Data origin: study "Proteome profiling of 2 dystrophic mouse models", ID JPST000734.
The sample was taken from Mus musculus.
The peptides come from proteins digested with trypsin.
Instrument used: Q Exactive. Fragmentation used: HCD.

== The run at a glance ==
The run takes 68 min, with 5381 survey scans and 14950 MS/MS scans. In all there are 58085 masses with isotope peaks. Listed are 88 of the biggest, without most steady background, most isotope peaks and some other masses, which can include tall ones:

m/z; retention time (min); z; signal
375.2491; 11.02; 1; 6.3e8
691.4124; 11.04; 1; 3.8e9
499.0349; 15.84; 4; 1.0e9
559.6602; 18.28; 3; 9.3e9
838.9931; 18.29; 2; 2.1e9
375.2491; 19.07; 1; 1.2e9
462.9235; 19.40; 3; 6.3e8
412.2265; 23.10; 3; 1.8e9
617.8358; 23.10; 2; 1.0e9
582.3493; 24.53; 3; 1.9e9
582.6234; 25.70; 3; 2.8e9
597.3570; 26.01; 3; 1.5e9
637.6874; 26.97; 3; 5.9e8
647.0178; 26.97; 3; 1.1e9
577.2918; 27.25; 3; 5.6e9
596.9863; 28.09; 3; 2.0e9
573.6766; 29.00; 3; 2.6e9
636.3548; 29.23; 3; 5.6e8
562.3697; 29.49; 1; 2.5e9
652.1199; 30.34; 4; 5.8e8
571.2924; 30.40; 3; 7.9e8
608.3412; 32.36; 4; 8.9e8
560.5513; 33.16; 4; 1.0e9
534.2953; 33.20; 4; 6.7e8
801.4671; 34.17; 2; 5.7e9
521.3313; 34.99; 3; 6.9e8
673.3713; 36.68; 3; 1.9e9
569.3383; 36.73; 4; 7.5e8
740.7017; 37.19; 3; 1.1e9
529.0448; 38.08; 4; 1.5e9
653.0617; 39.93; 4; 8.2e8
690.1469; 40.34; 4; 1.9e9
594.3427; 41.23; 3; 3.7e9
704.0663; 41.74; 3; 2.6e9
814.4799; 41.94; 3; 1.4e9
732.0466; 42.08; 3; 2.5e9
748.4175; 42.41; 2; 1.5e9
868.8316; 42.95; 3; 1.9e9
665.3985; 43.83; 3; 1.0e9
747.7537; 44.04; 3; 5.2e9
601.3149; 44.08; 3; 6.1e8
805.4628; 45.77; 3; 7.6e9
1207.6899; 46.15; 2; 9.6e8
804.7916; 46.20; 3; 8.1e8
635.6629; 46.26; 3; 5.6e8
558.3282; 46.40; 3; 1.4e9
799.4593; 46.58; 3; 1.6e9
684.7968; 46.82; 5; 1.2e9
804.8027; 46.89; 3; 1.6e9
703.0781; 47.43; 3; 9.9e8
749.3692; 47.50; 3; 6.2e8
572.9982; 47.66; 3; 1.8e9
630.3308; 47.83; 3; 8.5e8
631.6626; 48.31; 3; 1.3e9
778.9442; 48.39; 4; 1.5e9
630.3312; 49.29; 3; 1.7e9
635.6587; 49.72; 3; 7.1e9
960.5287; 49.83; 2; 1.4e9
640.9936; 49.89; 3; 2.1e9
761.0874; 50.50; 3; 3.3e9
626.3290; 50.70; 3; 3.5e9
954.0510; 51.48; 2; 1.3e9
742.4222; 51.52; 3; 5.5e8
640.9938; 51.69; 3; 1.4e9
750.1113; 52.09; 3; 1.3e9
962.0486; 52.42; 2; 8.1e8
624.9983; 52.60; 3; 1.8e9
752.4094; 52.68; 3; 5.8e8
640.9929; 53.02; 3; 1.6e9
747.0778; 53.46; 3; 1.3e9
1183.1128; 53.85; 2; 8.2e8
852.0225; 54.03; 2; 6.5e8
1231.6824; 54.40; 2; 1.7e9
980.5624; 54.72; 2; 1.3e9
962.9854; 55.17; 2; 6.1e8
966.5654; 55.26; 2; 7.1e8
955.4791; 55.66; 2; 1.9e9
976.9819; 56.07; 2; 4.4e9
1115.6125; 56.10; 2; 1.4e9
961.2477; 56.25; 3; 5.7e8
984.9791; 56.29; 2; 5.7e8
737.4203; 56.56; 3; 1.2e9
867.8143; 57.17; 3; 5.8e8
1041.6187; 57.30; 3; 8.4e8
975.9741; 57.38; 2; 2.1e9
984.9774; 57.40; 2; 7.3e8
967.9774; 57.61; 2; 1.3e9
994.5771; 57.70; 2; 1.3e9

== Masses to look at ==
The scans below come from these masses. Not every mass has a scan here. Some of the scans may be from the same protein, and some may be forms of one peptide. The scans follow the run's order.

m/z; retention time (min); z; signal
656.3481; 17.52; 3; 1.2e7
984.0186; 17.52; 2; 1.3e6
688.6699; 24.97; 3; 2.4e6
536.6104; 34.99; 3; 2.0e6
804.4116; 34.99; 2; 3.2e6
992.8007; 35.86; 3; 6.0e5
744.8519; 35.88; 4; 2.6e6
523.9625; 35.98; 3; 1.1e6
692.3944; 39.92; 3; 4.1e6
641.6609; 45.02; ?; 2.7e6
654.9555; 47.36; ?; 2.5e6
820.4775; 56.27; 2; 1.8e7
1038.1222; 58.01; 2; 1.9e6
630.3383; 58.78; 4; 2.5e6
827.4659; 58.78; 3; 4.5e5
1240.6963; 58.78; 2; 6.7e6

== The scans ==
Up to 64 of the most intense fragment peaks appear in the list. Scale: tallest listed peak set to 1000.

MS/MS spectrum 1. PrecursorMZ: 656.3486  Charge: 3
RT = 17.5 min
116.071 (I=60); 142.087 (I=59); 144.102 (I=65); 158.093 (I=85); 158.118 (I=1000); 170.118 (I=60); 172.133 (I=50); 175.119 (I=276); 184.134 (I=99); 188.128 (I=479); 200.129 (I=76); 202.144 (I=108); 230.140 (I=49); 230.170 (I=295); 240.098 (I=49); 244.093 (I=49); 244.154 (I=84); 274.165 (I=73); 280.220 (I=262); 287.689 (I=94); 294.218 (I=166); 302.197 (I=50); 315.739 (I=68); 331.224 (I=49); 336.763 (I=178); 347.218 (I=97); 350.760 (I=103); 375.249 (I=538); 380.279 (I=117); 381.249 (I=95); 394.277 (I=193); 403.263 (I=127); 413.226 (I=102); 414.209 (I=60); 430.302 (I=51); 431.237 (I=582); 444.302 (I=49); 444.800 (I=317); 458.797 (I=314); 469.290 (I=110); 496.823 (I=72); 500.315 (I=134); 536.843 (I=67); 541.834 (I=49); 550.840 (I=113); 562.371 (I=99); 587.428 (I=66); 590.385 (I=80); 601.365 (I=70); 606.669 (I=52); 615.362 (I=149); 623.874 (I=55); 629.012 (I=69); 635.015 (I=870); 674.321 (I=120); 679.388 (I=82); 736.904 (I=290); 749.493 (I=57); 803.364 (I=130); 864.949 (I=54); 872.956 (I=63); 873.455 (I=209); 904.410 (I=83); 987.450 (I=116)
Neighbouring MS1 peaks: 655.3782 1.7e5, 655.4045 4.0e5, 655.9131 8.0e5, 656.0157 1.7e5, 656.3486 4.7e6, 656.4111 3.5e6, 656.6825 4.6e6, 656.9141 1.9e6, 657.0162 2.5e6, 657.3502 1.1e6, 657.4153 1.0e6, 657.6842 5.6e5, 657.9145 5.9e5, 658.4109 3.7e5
Peptide candidates:
1. [TMT6plex]-K[TMT6plex]LSEM[Oxidation]TEQDQQR - 99%
From: Creatine kinase S-type, mitochondrial (Ckmt2, Q6P8J7)
Explained peaks: 175.119 = y_1 | 431.237 = y_3 | 674.321 = y_5 | 803.364 = y_6 | 904.410 = y_7 | 587.428 = b_1 | 294.218 = b_1²⁺ | 350.760 = b_2²⁺ | 394.277 = b_3²⁺ | 458.797 = b_4²⁺ | 158.093 = y_1-NH3 | 413.226 = y_3-H2O | 414.209 = y_3-NH3 | 987.450 = y_8-CH4SO | 635.015 = prec-CH4SO³⁺ | 230.170 = cleaved tag

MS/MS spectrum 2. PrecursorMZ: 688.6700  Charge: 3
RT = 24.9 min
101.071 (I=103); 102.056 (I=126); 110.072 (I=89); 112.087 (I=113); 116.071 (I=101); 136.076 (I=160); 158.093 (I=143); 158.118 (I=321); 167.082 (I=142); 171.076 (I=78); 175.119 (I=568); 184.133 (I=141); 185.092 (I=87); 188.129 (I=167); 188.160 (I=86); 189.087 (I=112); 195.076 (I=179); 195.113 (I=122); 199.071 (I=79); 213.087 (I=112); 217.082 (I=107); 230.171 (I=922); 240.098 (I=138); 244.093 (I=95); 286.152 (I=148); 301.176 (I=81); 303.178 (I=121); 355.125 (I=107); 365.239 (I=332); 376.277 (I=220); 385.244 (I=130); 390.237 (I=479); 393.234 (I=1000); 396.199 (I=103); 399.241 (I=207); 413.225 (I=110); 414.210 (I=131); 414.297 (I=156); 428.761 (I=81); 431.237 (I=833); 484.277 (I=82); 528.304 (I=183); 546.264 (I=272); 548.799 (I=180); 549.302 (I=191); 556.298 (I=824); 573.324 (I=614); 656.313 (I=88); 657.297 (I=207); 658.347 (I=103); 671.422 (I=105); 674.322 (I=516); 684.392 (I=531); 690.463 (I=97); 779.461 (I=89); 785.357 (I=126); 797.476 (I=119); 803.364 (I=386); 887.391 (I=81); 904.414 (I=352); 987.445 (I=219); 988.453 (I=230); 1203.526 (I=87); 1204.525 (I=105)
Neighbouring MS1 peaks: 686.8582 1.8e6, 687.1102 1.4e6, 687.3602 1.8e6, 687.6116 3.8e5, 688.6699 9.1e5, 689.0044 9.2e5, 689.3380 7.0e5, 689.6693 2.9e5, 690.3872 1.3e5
Against scan 1, this peptide measures about 96.96 Da heavier. Recurring here: scan 1's y_1, y_3, y_5, y_6 and y_7. Shifted by that mass, divided by the ion's charge: scan 1's b_1 to 684.392 (b_3 here), b_2²⁺ to 399.241 (b_4²⁺ here).
Peptide candidates:
1. YYK[TMT6plex]LSEM[Oxidation]TEQDQQR - 99%
From: Creatine kinase S-type, mitochondrial (Ckmt2, Q6P8J7)
Explained peaks: 175.119 = y_1 | 303.178 = y_2 | 431.237 = y_3 | 546.264 = y_4 | 674.322 = y_5 | 803.364 = y_6 | 904.414 = y_7 | 684.392 = b_3 | 797.476 = b_4 | 399.241 = b_4²⁺ | 158.093 = y_1-NH3 | 286.152 = y_2-NH3 | 413.225 = y_3-H2O | 414.210 = y_3-NH3 | 656.313 = y_5-H2O | 657.297 = y_5-NH3 | 785.357 = y_6-H2O | 887.391 = y_7-NH3 | 987.445 = y_8-CH4SO | 1203.526 = y_10-CH4SO | 779.461 = b_4-H2O | 390.237 = b_4-H2O²⁺ | 101.071 = imm Q | 102.056 = imm E | 112.087 = imm R-NH3 | 136.076 = imm Y | 230.171 = cleaved tag | 988.453 = y_8-CH4SO+i | 1204.525 = y_10-CH4SO+i

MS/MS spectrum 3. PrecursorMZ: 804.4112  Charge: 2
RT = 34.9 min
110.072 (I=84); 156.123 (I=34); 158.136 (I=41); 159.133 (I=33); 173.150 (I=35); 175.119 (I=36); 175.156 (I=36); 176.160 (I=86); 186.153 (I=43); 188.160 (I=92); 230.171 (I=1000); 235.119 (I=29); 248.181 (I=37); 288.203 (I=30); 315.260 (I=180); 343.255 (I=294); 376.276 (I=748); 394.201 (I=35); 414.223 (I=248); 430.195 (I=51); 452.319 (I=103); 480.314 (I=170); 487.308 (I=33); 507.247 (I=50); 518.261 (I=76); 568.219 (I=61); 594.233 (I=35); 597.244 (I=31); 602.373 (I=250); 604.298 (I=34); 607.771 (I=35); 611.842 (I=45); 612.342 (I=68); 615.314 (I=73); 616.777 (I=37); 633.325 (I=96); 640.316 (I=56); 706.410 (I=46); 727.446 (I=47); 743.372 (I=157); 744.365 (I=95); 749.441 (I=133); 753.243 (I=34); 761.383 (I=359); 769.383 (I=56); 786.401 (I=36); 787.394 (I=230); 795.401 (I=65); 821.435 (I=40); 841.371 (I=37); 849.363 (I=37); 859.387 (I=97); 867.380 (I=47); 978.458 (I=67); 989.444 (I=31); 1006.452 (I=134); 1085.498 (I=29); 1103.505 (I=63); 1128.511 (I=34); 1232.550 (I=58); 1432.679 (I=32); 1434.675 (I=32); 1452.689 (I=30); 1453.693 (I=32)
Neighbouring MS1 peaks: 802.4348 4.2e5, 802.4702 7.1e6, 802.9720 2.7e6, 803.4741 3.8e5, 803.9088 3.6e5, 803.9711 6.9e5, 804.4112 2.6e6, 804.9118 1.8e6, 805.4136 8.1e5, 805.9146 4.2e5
Peptide candidates:
1. [TMT6plex]-LHPEDFPEK[TMT6plex] with a calcium ion in place of two protons (+37.947 Da) (unlocalised) - 90%
From: NADH dehydrogenase [ubiquinone] 1 subunit C2 (Ndufc2, Q9CQ54)
Explained peaks: 376.276 = y_1 | 602.373 = y_3 | 749.441 = y_4 | 1128.511 = y_7 | 343.255 = b_1 | 480.314 = b_2 | 859.387 = b_5 | 430.195 = b_5²⁺ | 1006.452 = b_6 | 1103.505 = b_7 | 1232.550 = b_8 | 616.777 = b_8²⁺ | 487.308 = y_2-H2O | 841.371 = b_5-H2O | 1085.498 = b_7-H2O | 607.771 = b_8-H2O²⁺ | 315.260 = a_1 | 452.319 = a_2 | 978.458 = a_6 | 795.401 = prec-H2O²⁺ | 235.119 = int. HP | 753.243 = int. PE[Cation:Ca]DFPE | 110.072 = imm H | 230.171 = cleaved tag

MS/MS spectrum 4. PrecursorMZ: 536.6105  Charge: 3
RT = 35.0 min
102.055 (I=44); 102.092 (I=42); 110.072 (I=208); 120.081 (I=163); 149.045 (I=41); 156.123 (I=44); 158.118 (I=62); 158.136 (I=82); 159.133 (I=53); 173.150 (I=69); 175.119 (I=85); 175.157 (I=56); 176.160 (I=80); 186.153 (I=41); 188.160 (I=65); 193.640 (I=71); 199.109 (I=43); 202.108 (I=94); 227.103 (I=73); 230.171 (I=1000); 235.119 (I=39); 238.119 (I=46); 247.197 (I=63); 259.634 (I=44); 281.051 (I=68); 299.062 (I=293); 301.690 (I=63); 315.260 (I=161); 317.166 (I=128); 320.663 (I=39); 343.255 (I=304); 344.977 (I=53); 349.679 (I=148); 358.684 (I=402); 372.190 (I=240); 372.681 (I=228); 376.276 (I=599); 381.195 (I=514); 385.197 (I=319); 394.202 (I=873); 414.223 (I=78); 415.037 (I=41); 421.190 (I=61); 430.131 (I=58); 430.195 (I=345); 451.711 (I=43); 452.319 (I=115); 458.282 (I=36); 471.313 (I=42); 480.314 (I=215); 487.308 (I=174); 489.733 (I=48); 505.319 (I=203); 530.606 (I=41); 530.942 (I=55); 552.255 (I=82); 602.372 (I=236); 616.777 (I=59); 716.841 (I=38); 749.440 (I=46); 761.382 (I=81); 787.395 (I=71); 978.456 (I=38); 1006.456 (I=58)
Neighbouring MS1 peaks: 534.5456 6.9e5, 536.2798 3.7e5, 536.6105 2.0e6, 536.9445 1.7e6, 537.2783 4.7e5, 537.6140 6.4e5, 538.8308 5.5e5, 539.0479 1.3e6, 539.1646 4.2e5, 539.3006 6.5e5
The same neutral mass as scan 3, in a different charge state and at about the same time. Recurring here: that scan's b_1, b_2, b_5²⁺, b_6, b_8²⁺, y_1, y_3 and y_4.
Peptide candidates:
1. [TMT6plex]-LHPEDFPEK[TMT6plex] + a calcium ion in place of two protons (+37.947 Da) (site open) - 90%
From: NADH dehydrogenase [ubiquinone] 1 subunit C2 (Ndufc2, Q9CQ54)
Explained peaks: 376.276 = y_1 | 505.319 = y_2 | 602.372 = y_3 | 301.690 = y_3²⁺ | 749.440 = y_4 | 343.255 = b_1 | 480.314 = b_2 | 372.681 = b_4²⁺ | 430.195 = b_5²⁺ | 1006.456 = b_6 | 552.255 = b_7²⁺ | 616.777 = b_8²⁺ | 487.308 = y_2-H2O | 421.190 = b_5-H2O²⁺ | 315.260 = a_1 | 452.319 = a_2 | 978.456 = a_6 | 530.606 = prec-H2O³⁺ | 102.055 = imm E | 110.072 = imm H | 120.081 = imm F | 230.171 = cleaved tag | 530.942 = prec-H2O³⁺+i

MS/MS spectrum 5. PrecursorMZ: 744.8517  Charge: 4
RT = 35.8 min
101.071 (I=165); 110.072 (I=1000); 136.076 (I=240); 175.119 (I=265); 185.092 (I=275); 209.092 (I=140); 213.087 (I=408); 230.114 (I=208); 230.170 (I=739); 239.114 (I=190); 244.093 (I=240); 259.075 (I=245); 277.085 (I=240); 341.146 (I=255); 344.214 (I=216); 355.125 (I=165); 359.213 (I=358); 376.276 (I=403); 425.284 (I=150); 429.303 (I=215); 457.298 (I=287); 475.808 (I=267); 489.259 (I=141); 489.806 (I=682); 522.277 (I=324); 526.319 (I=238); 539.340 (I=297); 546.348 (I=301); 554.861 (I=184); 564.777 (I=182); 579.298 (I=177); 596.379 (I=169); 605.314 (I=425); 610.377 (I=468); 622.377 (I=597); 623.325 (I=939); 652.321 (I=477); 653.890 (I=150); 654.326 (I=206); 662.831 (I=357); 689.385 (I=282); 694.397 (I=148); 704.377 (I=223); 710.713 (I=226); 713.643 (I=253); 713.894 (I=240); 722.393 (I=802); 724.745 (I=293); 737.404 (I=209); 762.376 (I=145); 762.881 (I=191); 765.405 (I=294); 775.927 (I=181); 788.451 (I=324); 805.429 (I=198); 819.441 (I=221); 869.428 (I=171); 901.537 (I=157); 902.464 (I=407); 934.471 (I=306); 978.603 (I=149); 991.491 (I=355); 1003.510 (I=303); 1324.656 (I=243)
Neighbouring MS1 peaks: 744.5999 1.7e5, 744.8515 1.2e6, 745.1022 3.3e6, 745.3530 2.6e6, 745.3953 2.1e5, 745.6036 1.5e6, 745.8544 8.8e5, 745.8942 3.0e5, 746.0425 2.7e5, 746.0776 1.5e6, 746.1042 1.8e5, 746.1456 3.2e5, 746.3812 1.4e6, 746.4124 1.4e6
Peptide candidates:
1. [TMT6plex]-EYTVM[Oxidation]EPDQDGAAPSHTHIYQWR - 99%
From: Nidogen-1 (Nid1, P10493)
Explained peaks: 175.119 = y_1 | 489.259 = y_3 | 652.321 = y_4 | 765.405 = y_5 | 902.464 = y_6 | 1003.510 = y_7 | 1324.656 = y_10 | 662.831 = y_10²⁺ | 762.376 = y_13²⁺ | 359.213 = b_1 | 522.277 = b_2 | 623.325 = b_3 | 722.393 = b_4 | 869.428 = b_5 | 605.314 = b_3-H2O | 704.377 = b_4-H2O | 805.429 = b_5-CH4SO | 934.471 = b_6-CH4SO | 694.397 = a_4 | 244.093 = int. DGA | 341.146 = int. PDQ | 101.071 = imm Q | 110.072 = imm H | 136.076 = imm Y | 230.170 = cleaved tag | 762.881 = y_13²⁺+i

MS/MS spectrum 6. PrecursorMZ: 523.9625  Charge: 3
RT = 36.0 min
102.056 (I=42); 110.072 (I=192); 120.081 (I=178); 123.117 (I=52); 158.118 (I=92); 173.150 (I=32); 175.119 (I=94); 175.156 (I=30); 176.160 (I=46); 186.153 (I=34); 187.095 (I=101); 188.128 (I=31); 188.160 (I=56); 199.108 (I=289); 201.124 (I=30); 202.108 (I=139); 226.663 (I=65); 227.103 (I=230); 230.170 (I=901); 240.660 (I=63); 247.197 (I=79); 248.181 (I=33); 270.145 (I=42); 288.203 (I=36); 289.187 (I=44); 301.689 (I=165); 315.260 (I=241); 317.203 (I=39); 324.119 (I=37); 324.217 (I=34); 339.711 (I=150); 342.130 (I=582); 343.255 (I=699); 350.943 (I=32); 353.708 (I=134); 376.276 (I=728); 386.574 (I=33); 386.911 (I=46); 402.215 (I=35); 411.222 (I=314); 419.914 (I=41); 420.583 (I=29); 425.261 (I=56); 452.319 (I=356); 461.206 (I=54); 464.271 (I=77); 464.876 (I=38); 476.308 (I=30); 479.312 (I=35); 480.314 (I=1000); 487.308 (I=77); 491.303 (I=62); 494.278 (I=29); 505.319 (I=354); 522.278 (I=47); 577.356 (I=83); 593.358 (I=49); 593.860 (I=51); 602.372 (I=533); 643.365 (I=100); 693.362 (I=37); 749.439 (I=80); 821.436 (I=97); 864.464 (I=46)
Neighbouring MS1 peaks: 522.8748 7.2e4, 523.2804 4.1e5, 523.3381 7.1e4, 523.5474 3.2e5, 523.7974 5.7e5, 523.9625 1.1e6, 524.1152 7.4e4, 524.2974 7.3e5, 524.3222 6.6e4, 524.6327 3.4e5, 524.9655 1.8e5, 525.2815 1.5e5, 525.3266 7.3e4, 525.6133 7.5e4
Against scan 3, this peptide measures about 37.94 Da lighter. Shared peaks include that scan's b_1, b_2, y_1, y_3 and y_4. Moved by the same mass, divided by the ion's charge: scan 3's b_5 to 821.436, b_5²⁺ to 411.222.
Peptide candidates:
1. [TMT6plex]-LHPEDFPEK[TMT6plex] - 99%
From: NADH dehydrogenase [ubiquinone] 1 subunit C2 (Ndufc2, Q9CQ54)
Explained peaks: 376.276 = y_1 | 505.319 = y_2 | 602.372 = y_3 | 301.689 = y_3²⁺ | 749.439 = y_4 | 864.464 = y_5 | 343.255 = b_1 | 480.314 = b_2 | 240.660 = b_2²⁺ | 289.187 = b_3²⁺ | 353.708 = b_4²⁺ | 821.436 = b_5 | 411.222 = b_5²⁺ | 487.308 = y_2-H2O | 402.215 = b_5-H2O²⁺ | 315.260 = a_1 | 452.319 = a_2 | 199.108 = int. PE-CO | 227.103 = int. PE | 324.119 = int. PED-H2O | 342.130 = int. PED | 102.056 = imm E | 110.072 = imm H | 120.081 = imm F | 230.170 = cleaved tag

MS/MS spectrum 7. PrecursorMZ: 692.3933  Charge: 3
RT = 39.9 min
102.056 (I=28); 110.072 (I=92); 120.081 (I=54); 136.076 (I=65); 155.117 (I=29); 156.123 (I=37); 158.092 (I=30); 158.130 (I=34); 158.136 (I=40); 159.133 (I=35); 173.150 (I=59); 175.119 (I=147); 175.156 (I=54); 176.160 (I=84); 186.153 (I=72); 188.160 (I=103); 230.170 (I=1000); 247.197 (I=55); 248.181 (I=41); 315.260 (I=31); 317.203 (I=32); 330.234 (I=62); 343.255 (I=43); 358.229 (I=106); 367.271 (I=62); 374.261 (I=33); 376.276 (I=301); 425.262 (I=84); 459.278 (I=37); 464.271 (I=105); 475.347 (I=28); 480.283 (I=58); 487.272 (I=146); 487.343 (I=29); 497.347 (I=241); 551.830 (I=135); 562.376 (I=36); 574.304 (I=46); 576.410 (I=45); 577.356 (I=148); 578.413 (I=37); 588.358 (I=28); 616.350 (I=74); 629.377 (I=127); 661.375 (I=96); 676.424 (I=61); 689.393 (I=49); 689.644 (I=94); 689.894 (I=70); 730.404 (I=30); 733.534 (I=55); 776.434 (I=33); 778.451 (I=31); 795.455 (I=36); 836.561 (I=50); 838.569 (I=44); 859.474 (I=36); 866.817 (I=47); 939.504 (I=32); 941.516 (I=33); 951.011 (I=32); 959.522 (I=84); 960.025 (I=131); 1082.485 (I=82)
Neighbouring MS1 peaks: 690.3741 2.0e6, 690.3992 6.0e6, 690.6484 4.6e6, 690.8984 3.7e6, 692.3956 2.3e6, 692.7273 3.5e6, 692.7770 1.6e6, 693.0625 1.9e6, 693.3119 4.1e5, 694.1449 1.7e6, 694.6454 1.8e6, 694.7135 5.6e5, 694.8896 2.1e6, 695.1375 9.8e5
Peptide candidates:
1. [TMT6plex]-QESYTEDFIK[TMT6plex]K[TMT6plex] - 99%
From: Small ribosomal subunit protein uS9m (Mrps9, Q9D7N3)
Explained peaks: 376.276 = y_1 | 733.534 = y_2 | 367.271 = y_2²⁺ | 497.347 = y_4²⁺ | 859.474 = y_10²⁺ | 358.229 = b_1 | 487.272 = b_2 | 574.304 = b_3 | 1082.485 = b_7 | 330.234 = a_1 | 459.278 = a_2 | 102.056 = imm E | 120.081 = imm F | 136.076 = imm Y | 230.170 = cleaved tag

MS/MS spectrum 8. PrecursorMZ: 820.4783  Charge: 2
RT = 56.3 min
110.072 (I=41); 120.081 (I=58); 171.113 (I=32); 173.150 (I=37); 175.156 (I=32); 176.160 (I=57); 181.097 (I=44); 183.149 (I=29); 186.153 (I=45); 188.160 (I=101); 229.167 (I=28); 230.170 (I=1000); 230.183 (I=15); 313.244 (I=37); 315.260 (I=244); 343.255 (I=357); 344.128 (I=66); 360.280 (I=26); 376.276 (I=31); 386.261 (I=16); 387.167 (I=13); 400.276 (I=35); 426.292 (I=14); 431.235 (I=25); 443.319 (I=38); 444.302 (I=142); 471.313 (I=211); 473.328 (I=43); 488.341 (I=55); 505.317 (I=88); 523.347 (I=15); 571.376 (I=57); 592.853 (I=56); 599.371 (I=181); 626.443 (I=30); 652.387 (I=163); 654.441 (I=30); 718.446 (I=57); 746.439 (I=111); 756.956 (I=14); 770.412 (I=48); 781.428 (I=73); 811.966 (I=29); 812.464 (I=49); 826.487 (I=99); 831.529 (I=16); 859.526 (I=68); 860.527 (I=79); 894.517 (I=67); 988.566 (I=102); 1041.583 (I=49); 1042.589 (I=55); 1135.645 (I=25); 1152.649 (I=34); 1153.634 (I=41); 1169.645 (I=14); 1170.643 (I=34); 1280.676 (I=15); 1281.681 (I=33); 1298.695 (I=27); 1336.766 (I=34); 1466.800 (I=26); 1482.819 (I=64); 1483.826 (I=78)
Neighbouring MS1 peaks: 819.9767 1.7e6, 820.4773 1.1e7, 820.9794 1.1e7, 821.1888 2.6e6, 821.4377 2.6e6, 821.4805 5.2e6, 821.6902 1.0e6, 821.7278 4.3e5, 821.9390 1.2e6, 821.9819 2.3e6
Peptide candidates:
1. [TMT6plex]-LQQFLEFK[TMT6plex]E - 99%
From: Nucleoporin NDC1 (Ndc1, Q8VCB1)
Explained peaks: 505.317 = y_2 | 652.387 = y_3 | 781.428 = y_4 | 894.517 = y_5 | 1041.583 = y_6 | 1169.645 = y_7 | 343.255 = b_1 | 471.313 = b_2 | 599.371 = b_3 | 746.439 = b_4 | 859.526 = b_5 | 988.566 = b_6 | 1135.645 = b_7 | 1280.676 = y_8-NH3 | 315.260 = a_1 | 443.319 = a_2 | 571.376 = a_3 | 718.446 = a_4 | 831.529 = a_5 | 811.966 = prec-NH3²⁺ | 120.081 = imm F | 230.170 = cleaved tag | 812.464 = prec-NH3²⁺+i | 1042.589 = y_6+i

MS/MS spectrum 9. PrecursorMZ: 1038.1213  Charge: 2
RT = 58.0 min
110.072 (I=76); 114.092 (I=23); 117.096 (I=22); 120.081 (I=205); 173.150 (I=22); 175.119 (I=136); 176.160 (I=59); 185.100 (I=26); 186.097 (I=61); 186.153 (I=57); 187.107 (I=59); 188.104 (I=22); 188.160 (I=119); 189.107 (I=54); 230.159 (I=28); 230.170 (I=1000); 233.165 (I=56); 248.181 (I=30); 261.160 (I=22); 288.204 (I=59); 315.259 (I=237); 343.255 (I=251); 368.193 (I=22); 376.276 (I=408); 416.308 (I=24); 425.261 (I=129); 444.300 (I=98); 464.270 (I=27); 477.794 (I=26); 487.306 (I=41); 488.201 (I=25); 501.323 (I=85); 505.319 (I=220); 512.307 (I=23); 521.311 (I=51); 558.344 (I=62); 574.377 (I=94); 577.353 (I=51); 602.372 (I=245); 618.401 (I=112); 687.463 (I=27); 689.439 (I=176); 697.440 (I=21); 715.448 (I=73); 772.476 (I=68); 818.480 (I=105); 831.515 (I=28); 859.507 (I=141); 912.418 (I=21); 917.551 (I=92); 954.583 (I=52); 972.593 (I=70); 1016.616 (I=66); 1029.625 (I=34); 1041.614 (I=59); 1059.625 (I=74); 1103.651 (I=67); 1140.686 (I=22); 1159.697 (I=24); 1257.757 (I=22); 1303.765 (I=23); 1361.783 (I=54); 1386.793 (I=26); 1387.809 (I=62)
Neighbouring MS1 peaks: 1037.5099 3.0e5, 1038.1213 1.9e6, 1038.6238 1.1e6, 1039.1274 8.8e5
Peptide candidates:
1. [TMT6plex]-LTGTLGSLSVVEAIEK[TMT6plex] - 99%
From: Microtubule-actin cross-linking factor 1, isoforms 1/2/3/4 (Macf1, Q9QXZ0)
Explained peaks: 376.276 = y_1 | 505.319 = y_2 | 618.401 = y_3 | 689.439 = y_4 | 818.480 = y_5 | 917.551 = y_6 | 1016.616 = y_7 | 1103.651 = y_8 | 1303.765 = y_10 | 343.255 = b_1 | 444.300 = b_2 | 501.323 = b_3 | 602.372 = b_4 | 715.448 = b_5 | 772.476 = b_6 | 859.507 = b_7 | 972.593 = b_8 | 1059.625 = b_9 | 1257.757 = b_11 | 1386.793 = b_12 | 487.306 = y_2-H2O | 697.440 = b_5-H2O | 954.583 = b_8-H2O | 1041.614 = b_9-H2O | 1140.686 = b_10-H2O | 315.259 = a_1 | 416.308 = a_2 | 574.377 = a_4 | 687.463 = a_5 | 831.515 = a_7 | 187.107 = int. SV | 230.170 = cleaved tag

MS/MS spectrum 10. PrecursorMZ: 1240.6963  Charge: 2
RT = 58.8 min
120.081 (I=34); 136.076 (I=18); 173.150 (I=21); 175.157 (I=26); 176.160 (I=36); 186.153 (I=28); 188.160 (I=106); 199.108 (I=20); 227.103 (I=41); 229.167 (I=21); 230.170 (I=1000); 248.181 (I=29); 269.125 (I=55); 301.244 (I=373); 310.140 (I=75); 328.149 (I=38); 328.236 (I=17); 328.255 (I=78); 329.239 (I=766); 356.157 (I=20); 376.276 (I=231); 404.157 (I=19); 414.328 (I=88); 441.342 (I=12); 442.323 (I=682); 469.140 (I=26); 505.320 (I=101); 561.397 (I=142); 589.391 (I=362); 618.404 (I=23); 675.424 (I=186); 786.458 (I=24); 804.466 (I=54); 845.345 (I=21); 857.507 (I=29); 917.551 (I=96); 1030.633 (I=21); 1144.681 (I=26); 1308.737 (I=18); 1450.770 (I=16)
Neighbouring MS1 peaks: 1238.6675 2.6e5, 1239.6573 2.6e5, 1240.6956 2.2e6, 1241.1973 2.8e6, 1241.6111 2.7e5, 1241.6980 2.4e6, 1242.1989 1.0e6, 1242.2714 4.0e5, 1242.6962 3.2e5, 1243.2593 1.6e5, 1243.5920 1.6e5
Peptide candidates:
1. [TMT6plex]-VLFPGNSTQYNILEGLEK[TMT6plex] - 99%
From: Microtubule-associated protein 1B (Map1b, P14873)
Explained peaks: 376.276 = y_1 | 505.320 = y_2 | 618.404 = y_3 | 675.424 = y_4 | 804.466 = y_5 | 917.551 = y_6 | 1030.633 = y_7 | 1144.681 = y_8 | 329.239 = b_1 | 442.323 = b_2 | 589.391 = b_3 | 857.507 = b_6 | 786.458 = y_5-H2O | 301.244 = a_1 | 414.328 = a_2 | 561.397 = a_3 | 269.125 = int. PGN | 356.157 = int. PGNS | 120.081 = imm F | 136.076 = imm Y | 230.170 = cleaved tag

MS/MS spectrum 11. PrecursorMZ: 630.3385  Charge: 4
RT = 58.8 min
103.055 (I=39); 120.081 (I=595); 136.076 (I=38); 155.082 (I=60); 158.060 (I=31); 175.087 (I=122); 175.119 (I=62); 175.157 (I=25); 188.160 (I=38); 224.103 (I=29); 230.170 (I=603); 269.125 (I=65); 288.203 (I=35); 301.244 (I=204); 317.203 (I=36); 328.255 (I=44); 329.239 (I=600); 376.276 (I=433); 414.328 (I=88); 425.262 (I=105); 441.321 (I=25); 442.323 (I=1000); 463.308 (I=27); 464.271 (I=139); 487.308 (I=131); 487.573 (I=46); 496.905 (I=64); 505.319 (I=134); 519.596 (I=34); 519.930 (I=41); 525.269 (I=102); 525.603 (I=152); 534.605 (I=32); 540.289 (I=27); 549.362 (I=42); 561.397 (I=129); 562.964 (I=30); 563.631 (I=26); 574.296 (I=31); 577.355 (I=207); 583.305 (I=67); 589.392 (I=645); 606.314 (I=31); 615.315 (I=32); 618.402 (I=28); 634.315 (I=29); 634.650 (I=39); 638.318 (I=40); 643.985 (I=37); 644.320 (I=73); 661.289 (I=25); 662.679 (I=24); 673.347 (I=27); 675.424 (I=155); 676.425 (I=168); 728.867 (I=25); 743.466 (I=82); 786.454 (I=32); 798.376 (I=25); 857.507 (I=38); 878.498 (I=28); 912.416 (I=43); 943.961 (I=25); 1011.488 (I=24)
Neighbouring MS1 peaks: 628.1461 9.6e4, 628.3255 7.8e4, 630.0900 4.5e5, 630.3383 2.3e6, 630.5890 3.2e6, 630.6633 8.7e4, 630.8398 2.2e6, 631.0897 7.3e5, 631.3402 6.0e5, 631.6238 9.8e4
Compared with scan 10, the neutral mass is about 37.95 Da heavier. Shared peaks include that scan's b_1, b_2, b_3, b_6, y_1, y_2, y_3 and y_4.
Peptide candidates:
1. [TMT6plex]-VLFPGNSTQYNILEGLEK[TMT6plex] + a calcium ion in place of two protons (+37.947 Da) (site open) - 90%
From: Microtubule-associated protein 1B (Map1b, P14873)
Explained peaks: 376.276 = y_1 | 505.319 = y_2 | 618.402 = y_3 | 675.424 = y_4 | 673.347 = y_9²⁺ | 329.239 = b_1 | 442.323 = b_2 | 589.392 = b_3 | 743.466 = b_5 | 857.507 = b_6 | 487.308 = y_2-H2O | 583.305 = y_8-NH3²⁺ | 728.867 = y_10-NH3²⁺ | 301.244 = a_1 | 414.328 = a_2 | 561.397 = a_3 | 155.082 = int. PG | 269.125 = int. PGN | 120.081 = imm F | 136.076 = imm Y | 230.170 = cleaved tag

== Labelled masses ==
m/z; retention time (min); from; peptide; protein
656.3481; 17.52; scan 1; [TMT6plex]-K[TMT6plex]LSEM[Oxidation]TEQDQQR; Ckmt2
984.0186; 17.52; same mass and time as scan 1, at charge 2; [TMT6plex]-K[TMT6plex]LSEM[Oxidation]TEQDQQR; Ckmt2
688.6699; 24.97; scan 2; YYK[TMT6plex]LSEM[Oxidation]TEQDQQR; Ckmt2
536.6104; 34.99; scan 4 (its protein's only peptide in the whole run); [TMT6plex]-LHPEDFPEK[TMT6plex], carrying a calcium ion in place of two protons (+37.947 Da) at an undetermined site; Ndufc2 (rests on one peptide)
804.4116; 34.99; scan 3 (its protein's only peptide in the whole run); [TMT6plex]-LHPEDFPEK[TMT6plex] with a calcium ion in place of two protons (+37.947 Da); the site is not settled; Ndufc2 (rests on one peptide)
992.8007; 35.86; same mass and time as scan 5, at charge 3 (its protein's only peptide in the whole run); [TMT6plex]-EYTVM[Oxidation]EPDQDGAAPSHTHIYQWR; Nid1 (rests on one peptide)
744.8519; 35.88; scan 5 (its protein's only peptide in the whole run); [TMT6plex]-EYTVM[Oxidation]EPDQDGAAPSHTHIYQWR; Nid1 (rests on one peptide)
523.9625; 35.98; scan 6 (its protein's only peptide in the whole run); [TMT6plex]-LHPEDFPEK[TMT6plex]; Ndufc2 (rests on one peptide)
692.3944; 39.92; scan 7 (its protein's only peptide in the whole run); [TMT6plex]-QESYTEDFIK[TMT6plex]K[TMT6plex]; Mrps9 (rests on one peptide)
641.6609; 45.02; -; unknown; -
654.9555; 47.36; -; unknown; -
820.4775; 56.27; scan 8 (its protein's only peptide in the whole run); [TMT6plex]-LQQFLEFK[TMT6plex]E; Ndc1 (rests on one peptide)
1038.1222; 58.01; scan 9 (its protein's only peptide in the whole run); [TMT6plex]-LTGTLGSLSVVEAIEK[TMT6plex]; Macf1 (rests on one peptide)
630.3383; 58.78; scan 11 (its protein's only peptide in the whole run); [TMT6plex]-VLFPGNSTQYNILEGLEK[TMT6plex], carrying a calcium ion in place of two protons (+37.947 Da) at an undetermined site; Map1b (rests on one peptide)
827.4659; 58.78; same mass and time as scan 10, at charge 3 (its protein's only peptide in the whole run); [TMT6plex]-VLFPGNSTQYNILEGLEK[TMT6plex]; Map1b (rests on one peptide)
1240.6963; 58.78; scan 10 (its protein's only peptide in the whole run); [TMT6plex]-VLFPGNSTQYNILEGLEK[TMT6plex]; Map1b (rests on one peptide)

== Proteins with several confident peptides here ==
- Scans 1 and 2: 2 peptides of Creatine kinase S-type, mitochondrial (Ckmt2, Q6P8J7). These scans cover residues 207-220 of its 419 residues.